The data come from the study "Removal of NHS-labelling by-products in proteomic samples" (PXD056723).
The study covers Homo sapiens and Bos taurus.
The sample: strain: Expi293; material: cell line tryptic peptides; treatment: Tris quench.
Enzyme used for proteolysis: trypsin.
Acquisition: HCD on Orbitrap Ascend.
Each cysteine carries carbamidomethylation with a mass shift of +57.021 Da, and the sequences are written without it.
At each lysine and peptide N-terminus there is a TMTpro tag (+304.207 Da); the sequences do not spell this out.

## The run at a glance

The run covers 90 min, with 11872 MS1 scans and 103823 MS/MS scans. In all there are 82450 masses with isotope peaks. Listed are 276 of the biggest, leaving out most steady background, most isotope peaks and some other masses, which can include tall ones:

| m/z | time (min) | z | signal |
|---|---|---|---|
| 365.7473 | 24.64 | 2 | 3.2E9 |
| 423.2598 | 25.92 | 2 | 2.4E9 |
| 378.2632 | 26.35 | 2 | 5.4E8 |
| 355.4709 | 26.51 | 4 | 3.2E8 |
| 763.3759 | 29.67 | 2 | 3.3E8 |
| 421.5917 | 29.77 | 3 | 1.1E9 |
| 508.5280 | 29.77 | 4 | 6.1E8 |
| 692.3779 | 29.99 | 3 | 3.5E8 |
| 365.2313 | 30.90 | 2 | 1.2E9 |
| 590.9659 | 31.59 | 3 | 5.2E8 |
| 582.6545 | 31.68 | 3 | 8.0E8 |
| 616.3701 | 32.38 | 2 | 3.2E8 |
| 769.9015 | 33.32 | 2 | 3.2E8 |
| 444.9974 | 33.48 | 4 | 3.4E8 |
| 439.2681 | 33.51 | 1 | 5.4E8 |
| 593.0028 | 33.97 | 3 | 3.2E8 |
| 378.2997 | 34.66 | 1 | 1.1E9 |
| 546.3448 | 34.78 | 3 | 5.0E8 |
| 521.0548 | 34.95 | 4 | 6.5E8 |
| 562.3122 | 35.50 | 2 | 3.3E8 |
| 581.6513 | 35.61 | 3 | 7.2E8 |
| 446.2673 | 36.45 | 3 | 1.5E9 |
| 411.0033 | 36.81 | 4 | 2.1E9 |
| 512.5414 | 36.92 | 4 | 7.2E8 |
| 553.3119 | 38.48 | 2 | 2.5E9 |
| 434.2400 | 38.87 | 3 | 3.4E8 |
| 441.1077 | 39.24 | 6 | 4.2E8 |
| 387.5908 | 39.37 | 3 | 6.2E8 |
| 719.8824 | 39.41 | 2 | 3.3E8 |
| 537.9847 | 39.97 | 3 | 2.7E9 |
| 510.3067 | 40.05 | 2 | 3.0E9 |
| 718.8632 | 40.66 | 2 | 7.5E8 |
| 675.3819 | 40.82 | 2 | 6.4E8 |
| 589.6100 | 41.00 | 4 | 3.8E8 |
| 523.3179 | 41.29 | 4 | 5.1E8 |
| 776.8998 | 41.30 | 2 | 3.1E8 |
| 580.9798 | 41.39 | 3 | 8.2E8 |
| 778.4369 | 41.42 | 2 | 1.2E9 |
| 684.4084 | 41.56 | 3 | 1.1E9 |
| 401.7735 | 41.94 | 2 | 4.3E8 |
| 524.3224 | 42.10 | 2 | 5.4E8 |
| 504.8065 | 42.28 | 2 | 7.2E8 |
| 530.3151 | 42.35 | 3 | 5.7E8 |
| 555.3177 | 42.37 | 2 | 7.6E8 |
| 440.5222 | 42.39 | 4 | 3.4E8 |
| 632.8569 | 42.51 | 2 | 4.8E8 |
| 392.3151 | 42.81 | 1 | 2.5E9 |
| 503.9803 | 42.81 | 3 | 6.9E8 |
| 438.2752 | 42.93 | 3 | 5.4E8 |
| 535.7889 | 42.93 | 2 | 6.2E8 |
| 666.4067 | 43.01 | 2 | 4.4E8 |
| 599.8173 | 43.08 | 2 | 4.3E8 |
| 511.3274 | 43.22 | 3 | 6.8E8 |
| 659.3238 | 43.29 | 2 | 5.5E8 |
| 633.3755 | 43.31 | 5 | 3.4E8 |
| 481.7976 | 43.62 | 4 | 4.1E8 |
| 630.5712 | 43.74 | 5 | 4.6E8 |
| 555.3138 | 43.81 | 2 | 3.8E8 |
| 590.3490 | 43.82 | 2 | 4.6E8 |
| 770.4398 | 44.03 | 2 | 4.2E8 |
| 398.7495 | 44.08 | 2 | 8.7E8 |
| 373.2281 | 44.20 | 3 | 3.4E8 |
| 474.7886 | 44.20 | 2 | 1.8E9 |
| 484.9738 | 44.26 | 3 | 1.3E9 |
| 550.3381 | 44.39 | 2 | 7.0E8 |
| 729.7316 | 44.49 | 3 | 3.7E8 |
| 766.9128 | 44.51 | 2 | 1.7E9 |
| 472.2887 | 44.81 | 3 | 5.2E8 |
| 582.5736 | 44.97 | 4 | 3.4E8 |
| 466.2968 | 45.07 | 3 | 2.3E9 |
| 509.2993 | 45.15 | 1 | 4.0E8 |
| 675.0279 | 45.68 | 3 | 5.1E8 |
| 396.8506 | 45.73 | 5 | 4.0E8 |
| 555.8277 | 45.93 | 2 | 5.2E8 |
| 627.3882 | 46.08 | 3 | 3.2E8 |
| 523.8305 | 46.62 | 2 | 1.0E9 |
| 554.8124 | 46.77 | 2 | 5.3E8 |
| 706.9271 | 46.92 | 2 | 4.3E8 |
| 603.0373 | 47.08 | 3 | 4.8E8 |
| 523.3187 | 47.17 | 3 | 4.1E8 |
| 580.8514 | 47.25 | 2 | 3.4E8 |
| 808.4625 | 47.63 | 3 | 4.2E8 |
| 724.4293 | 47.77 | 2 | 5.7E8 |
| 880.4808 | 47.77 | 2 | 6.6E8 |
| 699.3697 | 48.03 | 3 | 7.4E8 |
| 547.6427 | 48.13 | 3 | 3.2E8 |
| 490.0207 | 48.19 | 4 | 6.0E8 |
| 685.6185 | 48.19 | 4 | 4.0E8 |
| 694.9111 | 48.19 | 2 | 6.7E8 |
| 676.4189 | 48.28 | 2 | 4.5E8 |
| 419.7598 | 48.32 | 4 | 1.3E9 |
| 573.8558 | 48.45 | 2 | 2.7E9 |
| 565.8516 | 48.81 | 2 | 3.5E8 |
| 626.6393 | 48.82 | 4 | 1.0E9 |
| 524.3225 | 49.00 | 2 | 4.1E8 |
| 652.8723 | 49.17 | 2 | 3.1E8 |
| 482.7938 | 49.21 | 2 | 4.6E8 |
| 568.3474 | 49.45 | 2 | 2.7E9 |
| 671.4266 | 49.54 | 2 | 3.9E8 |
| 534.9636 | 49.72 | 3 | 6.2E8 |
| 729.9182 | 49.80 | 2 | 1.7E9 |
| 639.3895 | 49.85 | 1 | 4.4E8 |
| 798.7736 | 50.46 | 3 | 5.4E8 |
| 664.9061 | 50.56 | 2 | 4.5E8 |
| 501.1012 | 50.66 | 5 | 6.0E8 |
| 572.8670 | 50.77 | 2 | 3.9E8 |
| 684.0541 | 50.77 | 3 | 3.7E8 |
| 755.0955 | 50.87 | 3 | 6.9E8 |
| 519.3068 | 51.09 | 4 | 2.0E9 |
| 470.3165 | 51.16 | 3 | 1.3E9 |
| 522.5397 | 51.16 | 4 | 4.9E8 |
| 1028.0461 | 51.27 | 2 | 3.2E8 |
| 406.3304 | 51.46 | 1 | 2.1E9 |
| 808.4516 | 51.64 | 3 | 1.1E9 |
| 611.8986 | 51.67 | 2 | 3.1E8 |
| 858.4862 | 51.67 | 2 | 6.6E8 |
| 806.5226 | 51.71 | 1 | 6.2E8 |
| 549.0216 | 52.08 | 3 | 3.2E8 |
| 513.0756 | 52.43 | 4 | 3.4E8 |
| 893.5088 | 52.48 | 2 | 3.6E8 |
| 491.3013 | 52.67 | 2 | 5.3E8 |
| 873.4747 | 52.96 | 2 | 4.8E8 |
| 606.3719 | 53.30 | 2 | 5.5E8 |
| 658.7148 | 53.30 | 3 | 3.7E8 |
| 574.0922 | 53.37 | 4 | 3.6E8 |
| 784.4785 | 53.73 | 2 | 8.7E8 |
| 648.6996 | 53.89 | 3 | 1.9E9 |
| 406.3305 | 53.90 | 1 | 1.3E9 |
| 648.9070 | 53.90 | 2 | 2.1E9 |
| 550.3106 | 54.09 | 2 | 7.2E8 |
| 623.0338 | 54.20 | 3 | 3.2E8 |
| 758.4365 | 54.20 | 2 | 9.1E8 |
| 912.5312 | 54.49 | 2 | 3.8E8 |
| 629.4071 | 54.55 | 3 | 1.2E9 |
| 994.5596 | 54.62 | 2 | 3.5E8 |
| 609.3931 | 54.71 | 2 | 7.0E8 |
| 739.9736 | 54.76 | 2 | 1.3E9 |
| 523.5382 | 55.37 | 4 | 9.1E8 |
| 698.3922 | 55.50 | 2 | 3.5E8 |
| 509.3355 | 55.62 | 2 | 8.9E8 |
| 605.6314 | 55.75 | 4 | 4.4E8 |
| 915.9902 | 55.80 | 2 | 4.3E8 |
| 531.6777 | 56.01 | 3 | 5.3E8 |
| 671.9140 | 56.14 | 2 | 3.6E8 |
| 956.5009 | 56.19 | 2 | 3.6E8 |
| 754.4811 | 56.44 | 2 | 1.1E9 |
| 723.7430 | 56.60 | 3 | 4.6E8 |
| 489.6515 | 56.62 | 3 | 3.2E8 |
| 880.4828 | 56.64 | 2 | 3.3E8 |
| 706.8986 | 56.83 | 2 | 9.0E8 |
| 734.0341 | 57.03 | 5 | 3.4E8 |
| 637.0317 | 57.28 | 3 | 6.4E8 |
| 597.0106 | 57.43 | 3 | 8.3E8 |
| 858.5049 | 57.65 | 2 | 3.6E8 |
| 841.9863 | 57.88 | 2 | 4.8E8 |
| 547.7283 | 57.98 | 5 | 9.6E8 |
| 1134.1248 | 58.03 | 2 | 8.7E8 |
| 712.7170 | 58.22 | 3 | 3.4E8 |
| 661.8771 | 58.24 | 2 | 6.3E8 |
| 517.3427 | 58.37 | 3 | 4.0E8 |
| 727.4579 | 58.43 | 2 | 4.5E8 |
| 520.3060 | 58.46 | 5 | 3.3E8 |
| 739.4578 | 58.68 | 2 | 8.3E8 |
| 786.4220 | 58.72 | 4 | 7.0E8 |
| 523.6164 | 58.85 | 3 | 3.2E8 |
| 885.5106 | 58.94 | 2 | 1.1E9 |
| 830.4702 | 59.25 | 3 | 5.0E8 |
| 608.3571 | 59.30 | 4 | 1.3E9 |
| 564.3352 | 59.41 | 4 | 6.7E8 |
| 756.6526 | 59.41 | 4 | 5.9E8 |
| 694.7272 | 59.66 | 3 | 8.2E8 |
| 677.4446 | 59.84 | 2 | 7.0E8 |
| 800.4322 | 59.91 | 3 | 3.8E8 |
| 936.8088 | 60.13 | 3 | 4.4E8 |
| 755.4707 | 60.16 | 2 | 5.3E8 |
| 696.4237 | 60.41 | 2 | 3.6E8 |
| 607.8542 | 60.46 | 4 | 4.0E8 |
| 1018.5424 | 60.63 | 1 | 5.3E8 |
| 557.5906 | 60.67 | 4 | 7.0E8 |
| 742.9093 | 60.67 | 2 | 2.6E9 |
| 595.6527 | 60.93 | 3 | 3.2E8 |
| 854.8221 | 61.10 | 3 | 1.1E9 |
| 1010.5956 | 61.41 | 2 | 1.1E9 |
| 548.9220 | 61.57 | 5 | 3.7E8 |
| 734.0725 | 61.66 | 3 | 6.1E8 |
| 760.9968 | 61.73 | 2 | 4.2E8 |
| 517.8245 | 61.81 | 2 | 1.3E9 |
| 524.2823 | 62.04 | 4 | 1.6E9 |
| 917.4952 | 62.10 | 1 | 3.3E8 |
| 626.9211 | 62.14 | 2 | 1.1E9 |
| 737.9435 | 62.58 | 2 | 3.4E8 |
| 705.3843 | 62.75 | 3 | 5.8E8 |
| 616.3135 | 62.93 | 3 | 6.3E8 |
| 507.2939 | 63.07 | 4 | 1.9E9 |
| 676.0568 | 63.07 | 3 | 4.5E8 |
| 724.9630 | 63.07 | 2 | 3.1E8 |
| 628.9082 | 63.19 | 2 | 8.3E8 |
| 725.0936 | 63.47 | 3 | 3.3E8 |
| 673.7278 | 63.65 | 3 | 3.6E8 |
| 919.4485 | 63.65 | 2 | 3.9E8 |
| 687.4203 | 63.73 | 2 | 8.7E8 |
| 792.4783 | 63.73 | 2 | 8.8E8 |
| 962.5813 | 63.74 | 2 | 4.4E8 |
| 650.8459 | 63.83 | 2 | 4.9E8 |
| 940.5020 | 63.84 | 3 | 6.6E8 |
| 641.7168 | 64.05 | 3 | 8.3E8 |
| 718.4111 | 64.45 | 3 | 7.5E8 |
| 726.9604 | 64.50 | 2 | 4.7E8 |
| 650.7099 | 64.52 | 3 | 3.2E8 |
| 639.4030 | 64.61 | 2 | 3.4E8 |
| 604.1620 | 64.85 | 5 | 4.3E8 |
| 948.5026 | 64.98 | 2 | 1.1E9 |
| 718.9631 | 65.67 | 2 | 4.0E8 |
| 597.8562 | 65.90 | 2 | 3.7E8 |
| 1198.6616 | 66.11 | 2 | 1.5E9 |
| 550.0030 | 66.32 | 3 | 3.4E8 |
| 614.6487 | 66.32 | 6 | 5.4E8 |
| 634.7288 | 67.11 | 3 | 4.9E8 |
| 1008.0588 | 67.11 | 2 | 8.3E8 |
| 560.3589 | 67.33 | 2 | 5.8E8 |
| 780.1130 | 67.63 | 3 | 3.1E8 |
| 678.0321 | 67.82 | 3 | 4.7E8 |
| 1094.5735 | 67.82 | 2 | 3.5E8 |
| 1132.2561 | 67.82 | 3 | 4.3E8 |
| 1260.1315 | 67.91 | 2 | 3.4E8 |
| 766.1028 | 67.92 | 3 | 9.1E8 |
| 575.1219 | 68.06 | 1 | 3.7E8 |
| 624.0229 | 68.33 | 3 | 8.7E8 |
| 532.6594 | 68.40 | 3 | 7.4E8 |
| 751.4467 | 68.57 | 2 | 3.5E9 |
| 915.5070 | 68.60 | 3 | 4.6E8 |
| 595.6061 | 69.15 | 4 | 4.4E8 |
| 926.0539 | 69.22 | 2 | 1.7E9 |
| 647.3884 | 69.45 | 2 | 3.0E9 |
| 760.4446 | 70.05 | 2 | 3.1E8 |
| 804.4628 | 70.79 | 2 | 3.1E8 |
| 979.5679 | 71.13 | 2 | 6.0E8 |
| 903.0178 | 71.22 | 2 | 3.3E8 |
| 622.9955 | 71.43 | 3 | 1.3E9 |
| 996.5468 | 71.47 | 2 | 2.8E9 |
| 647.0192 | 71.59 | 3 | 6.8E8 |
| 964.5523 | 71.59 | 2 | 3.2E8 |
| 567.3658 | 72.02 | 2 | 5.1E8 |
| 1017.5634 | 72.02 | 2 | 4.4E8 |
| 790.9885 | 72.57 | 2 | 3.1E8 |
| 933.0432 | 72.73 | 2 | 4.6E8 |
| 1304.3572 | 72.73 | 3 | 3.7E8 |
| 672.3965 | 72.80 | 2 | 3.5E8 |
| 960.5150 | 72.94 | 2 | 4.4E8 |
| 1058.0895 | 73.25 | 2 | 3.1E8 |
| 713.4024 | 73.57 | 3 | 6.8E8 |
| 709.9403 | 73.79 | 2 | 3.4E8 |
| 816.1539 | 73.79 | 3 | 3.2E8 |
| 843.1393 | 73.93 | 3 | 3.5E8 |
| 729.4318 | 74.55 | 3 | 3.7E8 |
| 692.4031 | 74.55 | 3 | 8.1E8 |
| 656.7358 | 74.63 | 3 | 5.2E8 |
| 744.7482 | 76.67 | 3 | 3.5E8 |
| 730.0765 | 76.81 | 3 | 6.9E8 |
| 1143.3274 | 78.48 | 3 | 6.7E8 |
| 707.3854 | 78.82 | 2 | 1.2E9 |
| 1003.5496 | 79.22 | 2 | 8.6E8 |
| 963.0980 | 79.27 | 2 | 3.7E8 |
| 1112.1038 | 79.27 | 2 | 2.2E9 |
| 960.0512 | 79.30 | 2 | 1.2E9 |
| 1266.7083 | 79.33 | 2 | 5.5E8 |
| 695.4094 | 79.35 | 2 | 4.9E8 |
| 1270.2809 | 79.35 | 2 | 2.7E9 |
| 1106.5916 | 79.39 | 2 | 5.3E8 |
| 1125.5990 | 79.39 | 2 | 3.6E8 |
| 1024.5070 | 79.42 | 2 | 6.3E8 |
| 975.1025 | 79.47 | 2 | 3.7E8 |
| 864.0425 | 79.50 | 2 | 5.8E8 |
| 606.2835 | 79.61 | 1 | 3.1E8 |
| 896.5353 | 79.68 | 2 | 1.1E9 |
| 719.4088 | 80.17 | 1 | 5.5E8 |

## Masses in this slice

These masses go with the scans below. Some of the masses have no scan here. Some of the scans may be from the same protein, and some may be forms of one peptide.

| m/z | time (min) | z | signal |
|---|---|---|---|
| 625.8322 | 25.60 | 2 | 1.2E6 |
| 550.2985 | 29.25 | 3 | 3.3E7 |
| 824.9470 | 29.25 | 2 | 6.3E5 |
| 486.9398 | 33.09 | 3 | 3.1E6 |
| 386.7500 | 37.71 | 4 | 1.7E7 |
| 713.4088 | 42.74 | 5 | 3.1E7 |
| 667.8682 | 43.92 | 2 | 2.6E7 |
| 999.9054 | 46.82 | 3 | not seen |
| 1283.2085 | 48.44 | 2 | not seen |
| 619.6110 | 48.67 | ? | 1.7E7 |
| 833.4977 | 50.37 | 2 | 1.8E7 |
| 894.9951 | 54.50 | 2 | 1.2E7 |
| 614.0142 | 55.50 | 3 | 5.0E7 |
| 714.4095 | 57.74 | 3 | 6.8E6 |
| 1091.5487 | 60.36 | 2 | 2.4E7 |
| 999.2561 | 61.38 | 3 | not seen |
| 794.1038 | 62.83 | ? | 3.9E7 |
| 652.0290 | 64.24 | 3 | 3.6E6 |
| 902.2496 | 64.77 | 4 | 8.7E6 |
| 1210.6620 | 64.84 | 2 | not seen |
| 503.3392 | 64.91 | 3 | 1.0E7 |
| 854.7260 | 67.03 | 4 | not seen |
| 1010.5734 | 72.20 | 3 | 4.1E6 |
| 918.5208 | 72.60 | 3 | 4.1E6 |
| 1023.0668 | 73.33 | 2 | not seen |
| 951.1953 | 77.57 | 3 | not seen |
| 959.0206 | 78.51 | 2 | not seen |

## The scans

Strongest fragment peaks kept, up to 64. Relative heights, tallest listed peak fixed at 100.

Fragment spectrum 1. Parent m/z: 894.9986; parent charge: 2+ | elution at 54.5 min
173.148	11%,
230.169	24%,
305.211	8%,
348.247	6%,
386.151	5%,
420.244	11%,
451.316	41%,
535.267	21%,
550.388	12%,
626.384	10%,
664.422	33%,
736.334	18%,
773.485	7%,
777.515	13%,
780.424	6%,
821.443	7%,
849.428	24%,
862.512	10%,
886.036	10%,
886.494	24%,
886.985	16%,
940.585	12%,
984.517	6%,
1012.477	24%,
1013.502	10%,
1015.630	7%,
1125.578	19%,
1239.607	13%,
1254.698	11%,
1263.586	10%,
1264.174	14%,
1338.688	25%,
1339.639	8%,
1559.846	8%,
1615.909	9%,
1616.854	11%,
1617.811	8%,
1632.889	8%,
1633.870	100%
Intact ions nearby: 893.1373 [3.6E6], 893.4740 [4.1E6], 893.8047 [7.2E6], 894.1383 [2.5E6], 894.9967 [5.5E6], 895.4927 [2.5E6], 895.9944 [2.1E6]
ID: DDSNLYINVK (confident)
Assignments:
451.316: y_1
664.422: y_3
1338.688: b_9
849.428: b_5
1012.477: b_6
886.494: prec-NH3²⁺
535.267: b_2
1125.578: b_7
736.334: b_4
777.515: y_4
1239.607: b_8
550.388: y_2
940.585: y_5
420.244: b_1

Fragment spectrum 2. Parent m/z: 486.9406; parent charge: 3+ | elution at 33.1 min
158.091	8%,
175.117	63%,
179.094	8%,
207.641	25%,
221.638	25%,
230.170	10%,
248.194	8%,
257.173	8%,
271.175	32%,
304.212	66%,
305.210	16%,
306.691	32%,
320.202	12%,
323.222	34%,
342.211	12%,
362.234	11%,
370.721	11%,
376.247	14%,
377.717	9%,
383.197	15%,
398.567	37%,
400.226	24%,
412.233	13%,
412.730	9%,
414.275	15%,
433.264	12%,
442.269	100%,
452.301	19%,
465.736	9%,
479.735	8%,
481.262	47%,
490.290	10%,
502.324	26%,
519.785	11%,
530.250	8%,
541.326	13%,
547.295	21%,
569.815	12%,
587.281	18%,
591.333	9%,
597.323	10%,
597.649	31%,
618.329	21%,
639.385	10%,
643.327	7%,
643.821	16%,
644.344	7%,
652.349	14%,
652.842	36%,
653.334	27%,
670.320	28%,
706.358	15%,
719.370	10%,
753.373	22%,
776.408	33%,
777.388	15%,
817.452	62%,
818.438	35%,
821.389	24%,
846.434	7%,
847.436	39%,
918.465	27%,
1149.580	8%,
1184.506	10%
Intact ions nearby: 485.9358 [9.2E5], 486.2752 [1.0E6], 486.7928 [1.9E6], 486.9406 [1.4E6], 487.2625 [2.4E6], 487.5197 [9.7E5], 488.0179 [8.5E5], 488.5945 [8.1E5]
ID: HVAAGTAFPQR (confident)
Assignments:
442.269: b_1
175.117: y_1
481.262: prec-NH3³⁺
847.436: y_8
776.408: y_7
271.175: b_2²⁺
306.691: b_3²⁺
918.465: y_9
221.638: b_1²⁺
400.226: y_3
618.329: y_5
547.295: y_4
305.210: whole tag
383.197: y_3-NH3
414.275: a_1
412.233: b_6-H2O²⁺
342.211: b_4²⁺
569.815: b_9-H2O²⁺
370.721: b_5²⁺
719.370: y_6
158.091: y_1-NH3
Probable co-eluting peptide: GAGTDDHTLIR, charge 3, m/z 487.26; its peaks: b_3 490.290, b_4 591.333, y_5 639.385, b_5 706.358, b_6 821.389

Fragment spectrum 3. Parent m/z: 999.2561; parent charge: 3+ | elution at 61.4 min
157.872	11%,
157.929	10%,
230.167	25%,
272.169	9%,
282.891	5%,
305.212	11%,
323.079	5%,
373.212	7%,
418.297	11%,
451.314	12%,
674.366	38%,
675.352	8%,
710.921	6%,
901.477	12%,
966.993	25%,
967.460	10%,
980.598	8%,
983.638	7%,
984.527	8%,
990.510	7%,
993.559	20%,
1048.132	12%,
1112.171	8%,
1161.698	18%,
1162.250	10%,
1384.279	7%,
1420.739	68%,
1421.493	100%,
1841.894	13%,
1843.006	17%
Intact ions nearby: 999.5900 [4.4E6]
ID: LKNQVTQLKEQVPGFTPR (fairly confident)
Assignments:
674.366: y_6
1161.698: b_12²⁺
901.477: y_8
1048.132: b_10²⁺
305.212: whole tag
418.297: b_1
272.169: y_2
1112.171: b_11²⁺
373.212: y_3
983.638: b_9²⁺
710.921: b_7²⁺

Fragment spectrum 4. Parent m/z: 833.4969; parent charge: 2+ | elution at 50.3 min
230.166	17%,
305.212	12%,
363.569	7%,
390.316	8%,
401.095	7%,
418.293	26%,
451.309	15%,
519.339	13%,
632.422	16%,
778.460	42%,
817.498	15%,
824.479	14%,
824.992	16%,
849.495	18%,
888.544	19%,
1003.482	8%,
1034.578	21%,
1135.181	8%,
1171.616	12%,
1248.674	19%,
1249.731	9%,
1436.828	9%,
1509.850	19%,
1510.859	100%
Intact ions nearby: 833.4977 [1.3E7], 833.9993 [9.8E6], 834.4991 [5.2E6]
ID: ITIGQAPTEK (confident)
Assignments:
778.460: y_4
418.293: b_1
1034.578: y_7
888.544: b_6
849.495: y_5
632.422: b_3
824.992: prec-NH3²⁺
451.309: y_1
817.498: b_5
824.479: prec-H2O²⁺
519.339: b_2
305.212: whole tag

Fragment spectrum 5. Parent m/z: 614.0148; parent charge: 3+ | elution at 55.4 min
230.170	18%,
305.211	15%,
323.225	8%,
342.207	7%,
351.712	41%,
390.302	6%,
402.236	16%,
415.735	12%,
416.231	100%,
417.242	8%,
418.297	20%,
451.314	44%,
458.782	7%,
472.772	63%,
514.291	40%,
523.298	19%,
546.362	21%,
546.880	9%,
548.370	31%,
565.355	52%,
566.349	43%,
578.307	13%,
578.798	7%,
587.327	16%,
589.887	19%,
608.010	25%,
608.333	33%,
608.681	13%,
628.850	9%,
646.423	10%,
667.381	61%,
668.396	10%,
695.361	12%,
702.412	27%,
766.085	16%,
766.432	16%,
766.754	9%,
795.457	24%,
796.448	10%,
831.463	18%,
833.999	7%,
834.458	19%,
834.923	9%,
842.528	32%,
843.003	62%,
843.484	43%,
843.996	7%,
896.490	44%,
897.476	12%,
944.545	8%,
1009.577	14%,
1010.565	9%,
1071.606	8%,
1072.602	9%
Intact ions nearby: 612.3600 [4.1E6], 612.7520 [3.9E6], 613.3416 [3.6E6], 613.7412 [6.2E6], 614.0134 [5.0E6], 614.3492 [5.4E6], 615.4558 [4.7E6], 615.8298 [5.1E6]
ID: IFHELTQTDK (confident)
Assignments:
416.231: b_4²⁺
472.772: b_5²⁺
667.381: y_3
565.355: b_2
451.314: y_1
896.490: y_5
566.349: y_2
351.712: b_3²⁺
514.291: b_6-H2O²⁺
608.333: prec-NH3³⁺
702.412: b_3
608.010: prec-H2O³⁺
795.457: y_4
418.297: b_1
523.298: b_6²⁺
831.463: b_4
587.327: b_7²⁺
305.211: whole tag
1009.577: y_6
695.361: b_9²⁺
628.850: b_8-H2O²⁺
944.545: b_5
390.302: a_1

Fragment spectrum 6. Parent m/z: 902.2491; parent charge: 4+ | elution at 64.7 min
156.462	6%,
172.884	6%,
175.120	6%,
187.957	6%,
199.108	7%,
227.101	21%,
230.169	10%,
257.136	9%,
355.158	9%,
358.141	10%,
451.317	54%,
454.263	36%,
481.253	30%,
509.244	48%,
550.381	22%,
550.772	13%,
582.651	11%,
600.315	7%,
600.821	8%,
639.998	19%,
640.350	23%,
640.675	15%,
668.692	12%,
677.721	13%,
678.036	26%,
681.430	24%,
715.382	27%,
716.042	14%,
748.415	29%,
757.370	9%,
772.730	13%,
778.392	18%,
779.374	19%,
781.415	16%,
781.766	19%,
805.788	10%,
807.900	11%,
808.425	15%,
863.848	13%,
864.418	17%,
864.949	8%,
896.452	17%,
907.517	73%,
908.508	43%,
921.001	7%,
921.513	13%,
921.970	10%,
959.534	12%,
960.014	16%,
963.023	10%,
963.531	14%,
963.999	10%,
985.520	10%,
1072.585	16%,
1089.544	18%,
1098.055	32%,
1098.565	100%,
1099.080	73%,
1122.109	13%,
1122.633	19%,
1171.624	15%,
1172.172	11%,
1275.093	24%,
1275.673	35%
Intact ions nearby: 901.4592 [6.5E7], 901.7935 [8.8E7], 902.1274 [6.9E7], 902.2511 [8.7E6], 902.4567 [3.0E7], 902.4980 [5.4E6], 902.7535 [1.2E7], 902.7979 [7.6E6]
ID: TAHLDEEVNKGDILVVATGQPEMVK (fairly confident)
Assignments:
907.517: y_5
451.317: y_1
454.263: y_5²⁺
748.415: b_15³⁺
715.382: b_14³⁺
681.430: y_3
550.381: y_2
639.998: b_12³⁺
1072.585: b_14²⁺
550.772: b_7²⁺
1122.109: b_15²⁺
582.651: b_10³⁺
358.141: int(PEM)
355.158: int(QPE)
864.949: b_10-NH3²⁺
600.821: b_8²⁺ 13C
600.315: b_8²⁺

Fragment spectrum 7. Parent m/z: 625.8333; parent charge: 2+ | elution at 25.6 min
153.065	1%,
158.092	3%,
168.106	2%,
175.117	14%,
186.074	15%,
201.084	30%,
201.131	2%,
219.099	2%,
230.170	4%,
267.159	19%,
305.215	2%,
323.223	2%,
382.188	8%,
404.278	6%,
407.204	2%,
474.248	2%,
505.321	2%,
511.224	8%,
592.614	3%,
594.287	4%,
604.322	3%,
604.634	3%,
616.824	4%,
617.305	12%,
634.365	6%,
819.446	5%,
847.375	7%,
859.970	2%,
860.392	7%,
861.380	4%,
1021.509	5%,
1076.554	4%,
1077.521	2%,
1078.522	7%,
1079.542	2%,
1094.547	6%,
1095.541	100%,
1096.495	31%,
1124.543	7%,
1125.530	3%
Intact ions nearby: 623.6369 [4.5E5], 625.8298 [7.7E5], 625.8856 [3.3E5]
ID: VTEGQQER (confident)
Assignments:
175.117: y_1
617.305: y_5
847.375: y_7
404.278: b_1
634.365: b_3
819.446: b_5
616.824: prec-H2O²⁺
1076.554: b_7
158.092: y_1-NH3
505.321: b_2

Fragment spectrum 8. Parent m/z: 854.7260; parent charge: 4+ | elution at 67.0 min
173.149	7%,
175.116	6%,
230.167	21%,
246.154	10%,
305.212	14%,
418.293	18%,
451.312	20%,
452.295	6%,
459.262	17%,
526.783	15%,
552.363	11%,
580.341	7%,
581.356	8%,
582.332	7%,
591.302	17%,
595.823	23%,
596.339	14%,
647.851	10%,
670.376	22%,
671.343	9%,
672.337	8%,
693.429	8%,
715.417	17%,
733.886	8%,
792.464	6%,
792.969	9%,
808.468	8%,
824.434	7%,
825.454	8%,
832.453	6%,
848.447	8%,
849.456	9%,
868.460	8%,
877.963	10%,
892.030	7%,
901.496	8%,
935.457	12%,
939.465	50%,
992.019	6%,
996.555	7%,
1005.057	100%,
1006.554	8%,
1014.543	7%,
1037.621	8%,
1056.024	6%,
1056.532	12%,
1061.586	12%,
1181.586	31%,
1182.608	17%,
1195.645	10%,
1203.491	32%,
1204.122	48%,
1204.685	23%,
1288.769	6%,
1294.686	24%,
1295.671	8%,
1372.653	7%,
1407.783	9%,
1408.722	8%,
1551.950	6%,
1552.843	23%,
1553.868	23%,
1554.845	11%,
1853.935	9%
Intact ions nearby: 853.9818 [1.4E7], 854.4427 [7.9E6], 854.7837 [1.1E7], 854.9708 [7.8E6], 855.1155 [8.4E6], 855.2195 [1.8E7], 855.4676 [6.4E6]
ID: IYGADDIELLPEAQHKAEVYTK (confident)
Assignments:
1005.057: y_12²⁺
939.465: b_6
1181.586: b_8
1294.686: b_9
670.376: y_12³⁺
451.312: y_1
418.293: b_1
715.417: y_3
305.212: whole tag
1061.586: y_13²⁺
552.363: y_2
792.969: y_8²⁺ 13C
581.356: b_2
824.434: b_5
996.555: y_6-H2O
792.464: y_8²⁺

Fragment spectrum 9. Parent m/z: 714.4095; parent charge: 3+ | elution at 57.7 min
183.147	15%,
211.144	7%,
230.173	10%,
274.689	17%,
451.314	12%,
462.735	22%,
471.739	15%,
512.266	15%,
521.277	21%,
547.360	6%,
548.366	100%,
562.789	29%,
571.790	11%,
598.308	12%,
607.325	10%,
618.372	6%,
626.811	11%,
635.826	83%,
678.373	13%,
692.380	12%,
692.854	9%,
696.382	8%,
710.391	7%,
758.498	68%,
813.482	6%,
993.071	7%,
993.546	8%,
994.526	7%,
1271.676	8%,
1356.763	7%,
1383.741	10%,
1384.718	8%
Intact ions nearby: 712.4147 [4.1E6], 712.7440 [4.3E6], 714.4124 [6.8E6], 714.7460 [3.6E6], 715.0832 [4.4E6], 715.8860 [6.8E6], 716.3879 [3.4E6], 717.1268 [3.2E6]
ID: MHGGGPTVTAGLPLPK (confident)
Assignments:
548.366: y_2
635.826: b_11²⁺
758.498: y_4
562.789: b_9-H2O²⁺
462.735: b_7-H2O²⁺
521.277: b_8²⁺
274.689: y_2²⁺
183.147: int(LP-CO)
471.739: b_7²⁺
512.266: b_8-H2O²⁺
451.314: y_1
598.308: b_10-H2O²⁺
692.380: b_12²⁺
571.790: b_9²⁺
626.811: b_11-H2O²⁺
607.325: b_10²⁺
1383.741: b_12
211.144: int(LP)

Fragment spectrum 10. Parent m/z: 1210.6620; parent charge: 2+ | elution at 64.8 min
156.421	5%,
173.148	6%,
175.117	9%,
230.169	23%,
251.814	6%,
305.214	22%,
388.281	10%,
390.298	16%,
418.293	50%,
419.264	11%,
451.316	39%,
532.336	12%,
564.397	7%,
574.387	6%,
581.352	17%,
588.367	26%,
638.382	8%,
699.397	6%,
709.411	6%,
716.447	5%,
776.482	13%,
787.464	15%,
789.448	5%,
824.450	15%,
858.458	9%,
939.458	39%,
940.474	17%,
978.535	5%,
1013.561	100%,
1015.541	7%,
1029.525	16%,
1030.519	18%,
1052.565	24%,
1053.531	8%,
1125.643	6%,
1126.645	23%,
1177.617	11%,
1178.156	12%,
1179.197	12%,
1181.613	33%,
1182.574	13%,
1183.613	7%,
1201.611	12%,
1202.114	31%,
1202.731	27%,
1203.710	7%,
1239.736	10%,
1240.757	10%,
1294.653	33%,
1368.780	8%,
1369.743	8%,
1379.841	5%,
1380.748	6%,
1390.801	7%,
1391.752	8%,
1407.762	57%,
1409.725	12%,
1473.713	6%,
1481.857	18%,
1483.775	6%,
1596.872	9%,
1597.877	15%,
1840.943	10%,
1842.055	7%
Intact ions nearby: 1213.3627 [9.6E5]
Relative to scan 8, this peptide measures about 995.57 Da lighter. Recurring here: that scan's b_1, b_2, b_5, b_6 and y_1.
ID: IYGADDIELLPEAQHK (confident)
Assignments:
1013.561: y_6
1407.762: b_10
418.293: b_1
451.316: y_1
939.458: b_6
1181.613: b_8
1294.653: b_9
588.367: y_2
1052.565: b_7
1126.645: y_7
305.214: whole tag
1481.857: y_10
581.352: b_2
390.298: a_1
824.450: b_5
787.464: y_4
1597.877: y_11 13C
1239.736: y_8
1596.872: y_11
638.382: b_3
1368.780: y_9
699.397: y_3-NH3
709.411: b_4
716.447: y_3

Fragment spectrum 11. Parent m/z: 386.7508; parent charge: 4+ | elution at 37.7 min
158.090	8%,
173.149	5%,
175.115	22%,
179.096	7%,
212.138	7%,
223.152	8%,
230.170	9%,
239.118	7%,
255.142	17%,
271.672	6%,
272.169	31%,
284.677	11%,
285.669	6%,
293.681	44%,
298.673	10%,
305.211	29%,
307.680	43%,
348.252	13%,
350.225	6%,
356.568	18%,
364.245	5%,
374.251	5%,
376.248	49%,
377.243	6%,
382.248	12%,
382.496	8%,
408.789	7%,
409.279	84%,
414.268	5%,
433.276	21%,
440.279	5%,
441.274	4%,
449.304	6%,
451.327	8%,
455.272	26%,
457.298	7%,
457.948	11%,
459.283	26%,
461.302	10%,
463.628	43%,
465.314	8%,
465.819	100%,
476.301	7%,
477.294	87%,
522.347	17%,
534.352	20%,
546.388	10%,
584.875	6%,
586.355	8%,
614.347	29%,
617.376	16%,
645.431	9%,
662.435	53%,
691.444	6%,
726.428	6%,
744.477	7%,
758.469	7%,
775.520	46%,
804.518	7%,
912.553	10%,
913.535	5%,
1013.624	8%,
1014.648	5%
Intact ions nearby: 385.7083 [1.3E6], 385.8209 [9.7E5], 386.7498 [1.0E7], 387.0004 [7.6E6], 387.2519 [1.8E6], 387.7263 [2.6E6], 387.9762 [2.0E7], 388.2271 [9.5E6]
ID: ATHIKLPR (confident)
Assignments:
465.819: y_5²⁺
477.294: b_2
409.279: y_4²⁺
376.248: b_1
307.680: b_3²⁺
272.169: y_2
305.211: whole tag
614.347: b_3
459.283: b_2-H2O
175.115: y_1
534.352: y_6²⁺
356.568: y_6³⁺
255.142: y_2-NH3
348.252: a_1
382.248: prec-H2O⁴⁺
546.388: int(IK)
298.673: b_3-H2O²⁺
382.496: prec-NH3⁴⁺
158.090: y_1-NH3
586.355: a_3
457.298: b_7³⁺
449.304: a_2
584.875: y_7²⁺

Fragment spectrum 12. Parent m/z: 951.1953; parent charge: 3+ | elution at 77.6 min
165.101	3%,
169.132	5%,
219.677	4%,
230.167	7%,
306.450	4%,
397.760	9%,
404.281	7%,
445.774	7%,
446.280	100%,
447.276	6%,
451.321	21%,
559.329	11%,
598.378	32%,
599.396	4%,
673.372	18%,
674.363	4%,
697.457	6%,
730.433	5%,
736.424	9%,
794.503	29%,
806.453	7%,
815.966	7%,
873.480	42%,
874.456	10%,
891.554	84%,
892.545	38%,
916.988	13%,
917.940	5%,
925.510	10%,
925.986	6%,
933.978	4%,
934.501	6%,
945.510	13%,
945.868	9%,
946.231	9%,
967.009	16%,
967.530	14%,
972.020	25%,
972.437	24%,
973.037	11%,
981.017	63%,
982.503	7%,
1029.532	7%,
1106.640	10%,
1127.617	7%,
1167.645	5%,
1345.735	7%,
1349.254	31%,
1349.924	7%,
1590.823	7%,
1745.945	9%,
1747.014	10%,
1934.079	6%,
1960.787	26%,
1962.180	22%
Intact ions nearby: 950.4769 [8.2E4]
ID: VSLERLDLDLTADSQPPVFK (confident)
Assignments:
446.280: y_5²⁺
891.554: y_5
981.017: b_15²⁺
873.480: b_13²⁺
598.378: y_2
794.503: y_4
972.020: b_15-H2O²⁺
451.321: y_1
673.372: b_9²⁺
916.988: b_14²⁺
945.510: prec-NH3³⁺
973.037: y_15-H2O²⁺
559.329: b_7²⁺
1106.640: y_7
925.510: y_14²⁺
1745.945: b_13
397.760: y_4²⁺
815.966: b_12²⁺
404.281: b_1
1029.532: b_16²⁺
1345.735: b_9
1127.617: b_18²⁺
697.457: y_3

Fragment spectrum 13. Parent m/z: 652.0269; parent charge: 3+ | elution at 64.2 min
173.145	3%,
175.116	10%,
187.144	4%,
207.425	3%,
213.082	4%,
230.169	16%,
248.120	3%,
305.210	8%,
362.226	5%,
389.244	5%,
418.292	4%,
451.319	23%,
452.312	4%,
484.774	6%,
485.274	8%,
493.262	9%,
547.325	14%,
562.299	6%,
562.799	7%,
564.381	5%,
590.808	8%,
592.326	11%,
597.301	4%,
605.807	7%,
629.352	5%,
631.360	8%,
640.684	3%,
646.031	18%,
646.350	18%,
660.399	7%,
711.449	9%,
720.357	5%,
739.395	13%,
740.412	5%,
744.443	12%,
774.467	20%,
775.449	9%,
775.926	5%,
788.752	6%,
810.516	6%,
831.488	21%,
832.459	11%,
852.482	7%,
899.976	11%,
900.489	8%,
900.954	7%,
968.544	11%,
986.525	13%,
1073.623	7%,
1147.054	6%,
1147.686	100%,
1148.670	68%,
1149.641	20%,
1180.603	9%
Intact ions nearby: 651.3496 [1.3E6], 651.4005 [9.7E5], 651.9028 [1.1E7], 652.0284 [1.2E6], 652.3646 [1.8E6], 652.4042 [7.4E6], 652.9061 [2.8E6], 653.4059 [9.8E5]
ID: LERQHWTM[Oxidation]TK (fairly confident)
Assignments:
451.319: y_1
831.488: b_4
646.350: prec-NH3³⁺
646.031: prec-H2O³⁺
547.325: b_2
986.525: y_5
968.544: b_5
305.210: whole tag
562.799: y_6²⁺ 13C
562.299: y_6²⁺
484.774: b_5²⁺
418.292: b_1

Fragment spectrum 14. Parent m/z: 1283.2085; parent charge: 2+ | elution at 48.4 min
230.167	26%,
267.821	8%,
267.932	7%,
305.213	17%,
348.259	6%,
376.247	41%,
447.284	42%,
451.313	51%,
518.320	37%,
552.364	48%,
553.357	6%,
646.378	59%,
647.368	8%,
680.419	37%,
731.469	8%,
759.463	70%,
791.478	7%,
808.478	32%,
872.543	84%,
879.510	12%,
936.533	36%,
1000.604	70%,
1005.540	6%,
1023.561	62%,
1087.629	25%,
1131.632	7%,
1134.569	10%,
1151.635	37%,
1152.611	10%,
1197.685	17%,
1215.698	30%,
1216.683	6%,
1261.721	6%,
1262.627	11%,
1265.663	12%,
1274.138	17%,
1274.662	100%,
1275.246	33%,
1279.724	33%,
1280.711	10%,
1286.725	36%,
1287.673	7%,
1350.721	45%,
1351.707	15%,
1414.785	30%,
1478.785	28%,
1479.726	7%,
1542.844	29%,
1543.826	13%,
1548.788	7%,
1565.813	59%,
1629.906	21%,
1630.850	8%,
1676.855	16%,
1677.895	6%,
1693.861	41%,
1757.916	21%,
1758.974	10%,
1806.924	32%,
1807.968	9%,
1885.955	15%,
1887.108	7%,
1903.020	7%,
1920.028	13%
ID: AAAQLLQSQAQQSGAQQTK (confident)
Assignments:
872.543: b_6
759.463: b_5
1000.604: b_7
1023.561: y_7
1565.813: y_12
646.378: b_4
451.313: y_1
552.364: y_2
1350.721: y_10
447.284: b_2
376.247: b_1
1693.861: y_13
680.419: y_3
518.320: b_3
1151.635: y_8
936.533: y_6
1286.725: b_10
808.478: y_4
1806.924: y_14
1414.785: b_11
1215.698: b_9
1542.844: b_12
1478.785: y_11
1087.629: b_8
1757.916: b_15
305.213: whole tag
1197.685: b_9-H2O
1676.855: y_13-NH3
1920.028: y_15
879.510: y_5
731.469: a_5
1548.788: y_12-NH3
1903.020: y_15-NH3
1005.540: y_7-H2O
348.259: a_1

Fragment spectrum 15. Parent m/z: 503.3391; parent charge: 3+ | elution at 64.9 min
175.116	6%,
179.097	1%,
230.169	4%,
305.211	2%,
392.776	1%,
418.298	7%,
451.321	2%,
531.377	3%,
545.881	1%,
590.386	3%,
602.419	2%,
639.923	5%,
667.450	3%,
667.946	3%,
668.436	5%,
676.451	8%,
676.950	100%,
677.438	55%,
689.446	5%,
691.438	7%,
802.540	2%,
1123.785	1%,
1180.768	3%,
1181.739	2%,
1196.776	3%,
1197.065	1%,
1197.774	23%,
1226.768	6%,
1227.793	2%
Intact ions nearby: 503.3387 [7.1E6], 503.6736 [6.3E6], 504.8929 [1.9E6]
ID: LLASLVKR (fairly confident)
Assignments:
418.298: b_1
175.116: y_1
689.446: b_4
667.450: b_7²⁺
590.386: y_2-NH3
531.377: b_2
305.211: whole tag
802.540: b_5
602.419: b_3

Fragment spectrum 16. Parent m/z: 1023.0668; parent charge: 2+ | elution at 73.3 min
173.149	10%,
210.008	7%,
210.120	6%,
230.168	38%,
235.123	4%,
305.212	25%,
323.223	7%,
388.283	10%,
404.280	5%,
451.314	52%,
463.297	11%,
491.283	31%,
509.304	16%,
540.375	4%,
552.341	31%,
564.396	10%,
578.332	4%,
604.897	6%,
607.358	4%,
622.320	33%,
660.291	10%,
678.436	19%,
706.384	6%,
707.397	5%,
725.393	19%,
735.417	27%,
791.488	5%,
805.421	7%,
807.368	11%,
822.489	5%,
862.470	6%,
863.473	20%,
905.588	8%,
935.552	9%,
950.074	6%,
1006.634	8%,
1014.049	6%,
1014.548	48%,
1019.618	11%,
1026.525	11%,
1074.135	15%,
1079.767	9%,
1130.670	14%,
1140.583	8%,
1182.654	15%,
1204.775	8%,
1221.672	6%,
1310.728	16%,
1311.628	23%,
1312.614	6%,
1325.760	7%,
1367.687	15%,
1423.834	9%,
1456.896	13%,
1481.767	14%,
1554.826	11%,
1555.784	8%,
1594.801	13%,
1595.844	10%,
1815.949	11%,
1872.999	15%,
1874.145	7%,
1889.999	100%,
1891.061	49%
ID: WMIQYNNLNLK (confident)
Assignments:
451.314: y_1
1014.548: prec-NH3²⁺
735.417: b_3
305.212: whole tag
863.473: b_4
678.436: y_3
1310.728: y_8
1367.687: b_8
1481.767: b_9
463.297: a_1
1026.525: b_5
1019.618: y_6
564.396: y_2
1423.834: y_9
1140.583: b_6
905.588: y_5

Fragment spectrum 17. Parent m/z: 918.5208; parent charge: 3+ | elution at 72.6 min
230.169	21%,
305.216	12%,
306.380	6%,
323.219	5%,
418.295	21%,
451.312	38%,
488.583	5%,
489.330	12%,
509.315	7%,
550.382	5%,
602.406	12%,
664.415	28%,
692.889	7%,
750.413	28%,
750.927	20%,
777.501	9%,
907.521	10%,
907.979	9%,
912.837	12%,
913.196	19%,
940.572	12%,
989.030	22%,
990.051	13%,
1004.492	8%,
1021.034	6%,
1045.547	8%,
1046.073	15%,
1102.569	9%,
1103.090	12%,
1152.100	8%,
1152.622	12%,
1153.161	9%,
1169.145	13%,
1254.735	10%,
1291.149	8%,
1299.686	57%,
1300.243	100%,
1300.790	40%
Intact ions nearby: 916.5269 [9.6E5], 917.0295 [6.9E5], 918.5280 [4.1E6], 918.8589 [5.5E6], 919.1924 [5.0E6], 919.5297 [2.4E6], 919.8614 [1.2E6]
Against scan 1, the neutral mass is about 964.56 Da heavier. The peaks in common include scan 1's y_1, y_2, y_3, y_4 and y_5.
ID: LAILQVGNRDDSNLYINVK (fairly confident)
Assignments:
451.312: y_1
750.413: b_11²⁺
664.415: y_3
989.030: b_15²⁺
418.295: b_1
940.572: y_5
489.330: b_2
602.406: b_3
912.837: prec-NH3³⁺
1254.735: y_8
777.501: y_4
550.382: y_2

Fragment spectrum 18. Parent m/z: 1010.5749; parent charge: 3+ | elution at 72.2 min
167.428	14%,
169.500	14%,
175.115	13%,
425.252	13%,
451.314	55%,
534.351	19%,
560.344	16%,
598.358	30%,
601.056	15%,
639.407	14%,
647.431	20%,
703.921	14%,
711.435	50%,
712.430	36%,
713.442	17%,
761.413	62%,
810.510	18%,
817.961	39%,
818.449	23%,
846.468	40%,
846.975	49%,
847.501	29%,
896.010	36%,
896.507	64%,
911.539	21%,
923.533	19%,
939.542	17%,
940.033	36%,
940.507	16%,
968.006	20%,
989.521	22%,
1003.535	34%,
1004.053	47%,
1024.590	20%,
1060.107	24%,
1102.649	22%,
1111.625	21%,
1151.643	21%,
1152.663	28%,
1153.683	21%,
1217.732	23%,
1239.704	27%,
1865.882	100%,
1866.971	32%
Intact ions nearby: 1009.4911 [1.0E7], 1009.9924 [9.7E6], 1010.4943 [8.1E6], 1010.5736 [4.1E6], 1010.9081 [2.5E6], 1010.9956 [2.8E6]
ID: KGEPVSAEDLGVSGALTVLM[Oxidation]K (confident)
Assignments:
896.507: b_12²⁺ 13C
761.413: b_9²⁺
451.314: y_1
711.435: y_3
846.975: b_11²⁺ 13C
846.468: b_11²⁺
817.961: b_10²⁺
896.010: b_12²⁺
1003.535: b_15²⁺
598.358: y_2
1239.704: y_9
1060.107: b_16²⁺
1102.649: b_5-NH3
911.539: y_5
1151.643: b_18-NH3²⁺
534.351: y_2-CH4SO
810.510: y_4
939.542: b_13²⁺
560.344: b_5²⁺
703.921: b_8²⁺

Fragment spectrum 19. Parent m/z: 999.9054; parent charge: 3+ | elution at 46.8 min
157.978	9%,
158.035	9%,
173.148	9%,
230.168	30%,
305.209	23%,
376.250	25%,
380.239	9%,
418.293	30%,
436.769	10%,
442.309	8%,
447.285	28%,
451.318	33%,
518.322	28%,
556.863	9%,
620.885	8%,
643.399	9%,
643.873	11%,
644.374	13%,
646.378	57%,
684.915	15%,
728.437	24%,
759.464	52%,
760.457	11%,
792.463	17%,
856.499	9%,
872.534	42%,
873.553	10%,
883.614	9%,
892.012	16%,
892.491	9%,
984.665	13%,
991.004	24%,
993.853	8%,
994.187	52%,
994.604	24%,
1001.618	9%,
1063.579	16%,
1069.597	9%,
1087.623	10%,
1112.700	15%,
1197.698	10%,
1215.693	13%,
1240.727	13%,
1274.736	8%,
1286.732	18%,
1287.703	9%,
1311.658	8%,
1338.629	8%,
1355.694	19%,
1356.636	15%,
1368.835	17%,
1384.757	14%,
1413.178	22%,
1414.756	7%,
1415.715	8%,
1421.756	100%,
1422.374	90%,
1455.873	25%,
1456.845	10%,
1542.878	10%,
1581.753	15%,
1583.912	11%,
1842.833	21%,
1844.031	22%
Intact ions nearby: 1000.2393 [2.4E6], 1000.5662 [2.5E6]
Compared with scan 14, the neutral mass is about 432.29 Da heavier. Recurring here: scan 14's b_3, b_4, b_5, b_6, b_8, b_9, b_10 and y_1. Shifted by that mass: that scan's y_2 to 984.665 (y_3 here), y_3 to 1112.700 (y_4 here), y_6 to 1368.835 (y_7 here), y_7 to 1455.873 (y_8 here), y_8 to 1583.912 (y_9 here).
ID: AAAQLLQSQAQQSGAQQTKK (confident)
Assignments:
646.378: b_4
759.464: b_5
872.534: b_6
451.318: y_1
447.285: b_2
518.322: b_3
1455.873: y_8
376.250: b_1
728.437: y_8²⁺
305.209: whole tag
1286.732: b_10
1368.835: y_7
792.463: y_9²⁺
1063.579: y_14²⁺
892.012: y_11²⁺
684.915: y_7²⁺
1112.700: y_4
984.665: y_3
1215.693: b_9
1583.912: y_9
1197.698: b_9-H2O
1087.623: b_8
883.614: y_2
556.863: y_4²⁺
856.499: y_10²⁺
442.309: y_2²⁺
620.885: y_5²⁺

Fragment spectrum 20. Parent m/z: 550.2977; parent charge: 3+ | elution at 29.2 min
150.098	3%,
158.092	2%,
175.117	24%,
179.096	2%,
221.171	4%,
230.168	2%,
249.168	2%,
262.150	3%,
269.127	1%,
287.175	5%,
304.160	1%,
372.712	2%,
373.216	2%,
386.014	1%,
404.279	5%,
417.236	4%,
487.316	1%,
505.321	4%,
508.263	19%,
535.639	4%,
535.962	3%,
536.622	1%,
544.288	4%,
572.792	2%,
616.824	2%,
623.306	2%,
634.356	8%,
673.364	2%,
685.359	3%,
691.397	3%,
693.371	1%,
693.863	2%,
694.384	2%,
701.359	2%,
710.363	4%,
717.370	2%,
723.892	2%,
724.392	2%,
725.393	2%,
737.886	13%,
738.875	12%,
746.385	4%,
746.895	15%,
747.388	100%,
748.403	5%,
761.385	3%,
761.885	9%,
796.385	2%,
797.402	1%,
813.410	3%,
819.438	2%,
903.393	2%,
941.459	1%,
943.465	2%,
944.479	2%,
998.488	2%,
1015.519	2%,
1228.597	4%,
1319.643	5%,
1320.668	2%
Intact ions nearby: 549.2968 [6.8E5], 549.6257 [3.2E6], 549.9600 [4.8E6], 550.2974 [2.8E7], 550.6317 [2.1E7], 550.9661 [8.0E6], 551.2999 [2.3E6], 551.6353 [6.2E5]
Against scan 7, the neutral mass is about 398.22 Da heavier. The peaks in common include scan 7's b_1, b_2, b_3, b_5 and y_1. Shifted by that mass: scan 7's y_5 to 1015.519 (y_8 here).
ID: VTEGQQERLER (confident)
Assignments:
175.117: y_1
508.263: y_8²⁺
737.886: b_10²⁺
634.356: b_3
404.279: b_1
287.175: y_4²⁺
544.288: prec-H2O³⁺
505.321: b_2
1228.597: y_10-NH3
417.236: y_3
685.359: y_5-NH3
813.410: y_6-NH3
691.397: b_4
616.824: b_8²⁺
572.792: y_9²⁺
819.438: b_5
158.092: y_1-NH3
1015.519: y_8
623.306: y_10²⁺
673.364: b_9²⁺
998.488: y_8-NH3
304.160: y_2
487.316: b_2-H2O
941.459: y_7-NH3

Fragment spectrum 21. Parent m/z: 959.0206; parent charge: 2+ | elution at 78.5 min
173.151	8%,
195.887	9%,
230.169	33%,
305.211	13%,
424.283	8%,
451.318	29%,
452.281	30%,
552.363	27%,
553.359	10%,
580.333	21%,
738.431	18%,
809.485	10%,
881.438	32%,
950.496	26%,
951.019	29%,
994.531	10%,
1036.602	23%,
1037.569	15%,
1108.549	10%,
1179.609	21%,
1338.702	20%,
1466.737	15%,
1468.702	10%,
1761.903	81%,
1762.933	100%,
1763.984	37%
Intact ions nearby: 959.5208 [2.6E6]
ID: FQWDLNAWTK (confident)
Assignments:
881.438: b_4
452.281: b_1
451.318: y_1
552.363: y_2
1036.602: y_6
1179.609: b_7
580.333: b_2
738.431: a_3
1466.737: b_9
305.211: whole tag
809.485: y_4
994.531: b_5
424.283: a_1

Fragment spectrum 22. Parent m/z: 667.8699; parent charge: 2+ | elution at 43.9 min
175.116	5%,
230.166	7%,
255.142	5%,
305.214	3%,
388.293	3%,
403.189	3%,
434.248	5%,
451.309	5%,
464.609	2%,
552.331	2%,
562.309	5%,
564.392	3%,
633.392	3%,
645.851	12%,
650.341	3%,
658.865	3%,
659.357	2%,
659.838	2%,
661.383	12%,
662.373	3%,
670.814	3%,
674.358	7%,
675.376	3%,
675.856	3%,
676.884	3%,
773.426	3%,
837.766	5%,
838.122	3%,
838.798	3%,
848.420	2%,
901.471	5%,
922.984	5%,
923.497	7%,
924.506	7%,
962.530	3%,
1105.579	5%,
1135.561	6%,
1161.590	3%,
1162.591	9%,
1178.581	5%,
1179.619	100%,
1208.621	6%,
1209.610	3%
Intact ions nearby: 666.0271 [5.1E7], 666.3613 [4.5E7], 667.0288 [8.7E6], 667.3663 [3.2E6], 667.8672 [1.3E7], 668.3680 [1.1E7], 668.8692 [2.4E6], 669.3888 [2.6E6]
ID: EQVPGFTPR (confident)
Assignments:
661.383: b_3
674.358: y_6
255.142: y_2-NH3
562.309: b_2
175.116: y_1
434.248: b_1
901.471: y_8
658.865: prec-H2O²⁺
773.426: y_7
305.214: whole tag
962.530: b_6
633.392: a_3
659.357: prec-NH3²⁺

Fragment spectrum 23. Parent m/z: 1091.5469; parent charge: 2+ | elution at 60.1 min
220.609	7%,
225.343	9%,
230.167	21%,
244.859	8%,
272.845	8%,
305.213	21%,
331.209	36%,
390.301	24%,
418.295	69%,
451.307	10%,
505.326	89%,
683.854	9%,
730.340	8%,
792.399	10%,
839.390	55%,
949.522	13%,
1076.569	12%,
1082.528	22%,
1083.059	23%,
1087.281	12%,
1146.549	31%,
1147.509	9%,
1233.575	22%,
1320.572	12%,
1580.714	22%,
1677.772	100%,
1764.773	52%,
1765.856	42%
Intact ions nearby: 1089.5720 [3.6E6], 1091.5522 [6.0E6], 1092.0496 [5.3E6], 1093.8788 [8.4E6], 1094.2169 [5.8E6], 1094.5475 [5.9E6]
ID: LSPPYSSPQEFAQDVGR (fairly confident)
Assignments:
1677.772: y_15
505.326: b_2
418.295: b_1
839.390: y_15²⁺
331.209: y_3
1146.549: y_10
390.301: a_1
1580.714: y_14
1233.575: y_11
305.213: whole tag
949.522: b_6
792.399: y_7

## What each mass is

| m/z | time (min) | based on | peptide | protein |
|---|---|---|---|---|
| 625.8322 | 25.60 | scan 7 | VTEGQQER | TRIM28 |
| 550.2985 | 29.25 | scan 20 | VTEGQQERLER | TRIM28 |
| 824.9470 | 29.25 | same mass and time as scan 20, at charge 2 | VTEGQQERLER | TRIM28 |
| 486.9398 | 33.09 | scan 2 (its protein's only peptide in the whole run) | HVAAGTAFPQR | CCDC117 (rests on one peptide) |
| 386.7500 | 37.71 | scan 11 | ATHIKLPR | MTHFD1 |
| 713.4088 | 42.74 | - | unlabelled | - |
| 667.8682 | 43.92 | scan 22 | EQVPGFTPR | MTHFD1 |
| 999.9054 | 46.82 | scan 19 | AAAQLLQSQAQQSGAQQTKK | SEPTIN11 |
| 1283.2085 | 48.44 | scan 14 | AAAQLLQSQAQQSGAQQTK | SEPTIN11 |
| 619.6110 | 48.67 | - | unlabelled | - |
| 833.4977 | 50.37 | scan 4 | ITIGQAPTEK | MTHFD1 |
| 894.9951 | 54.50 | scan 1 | DDSNLYINVK | MTHFD1 |
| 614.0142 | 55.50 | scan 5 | IFHELTQTDK | MTHFD1 |
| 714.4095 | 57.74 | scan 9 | MHGGGPTVTAGLPLPK | MTHFD1 |
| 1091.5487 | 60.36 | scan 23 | LSPPYSSPQEFAQDVGR | TRIM28 |
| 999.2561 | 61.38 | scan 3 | LKNQVTQLKEQVPGFTPR | MTHFD1 |
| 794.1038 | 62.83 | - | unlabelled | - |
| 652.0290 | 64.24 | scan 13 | LERQHWTM[Oxidation]TK | TRIM28 |
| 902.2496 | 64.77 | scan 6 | TAHLDEEVNKGDILVVATGQPEMVK | MTHFD1 |
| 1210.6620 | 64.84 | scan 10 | IYGADDIELLPEAQHK | MTHFD1 |
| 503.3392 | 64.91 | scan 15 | LLASLVKR | TRIM28 |
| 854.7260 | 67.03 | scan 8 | IYGADDIELLPEAQHKAEVYTK | MTHFD1 |
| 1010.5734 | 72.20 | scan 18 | KGEPVSAEDLGVSGALTVLM[Oxidation]K | MTHFD1 |
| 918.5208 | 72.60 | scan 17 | LAILQVGNRDDSNLYINVK | MTHFD1 |
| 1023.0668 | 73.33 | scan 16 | WMIQYNNLNLK | MTHFD1 |
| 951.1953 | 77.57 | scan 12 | VSLERLDLDLTADSQPPVFK | TRIM28 |
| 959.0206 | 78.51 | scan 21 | FQWDLNAWTK | TRIM28 |

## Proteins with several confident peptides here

- Scans 1, 3, 4, 5, 6, 8, 9, 10, 11, 16, 17, 18 and 22: 13 peptides of C-1-tetrahydrofolate synthase, cytoplasmic (MTHFD1, P11586). These scans cover residues 20-56, 67-74, 199-223, 303-313, 464-473, 544-553, 596-616, 706-721 and 833-854 of its 935 residues.
- Scans 7, 12, 13, 15, 20, 21 and 23: 7 peptides of Transcription intermediary factor 1-beta (TRIM28, Q13263). These scans cover residues 255-262, 320-337, 391-400, 488-507 and 751-767 of its 835 residues.
- Scans 14 and 19: 2 peptides of Septin-11 (SEPTIN11, Q9NVA2). These scans cover residues 400-419 of its 429 residues.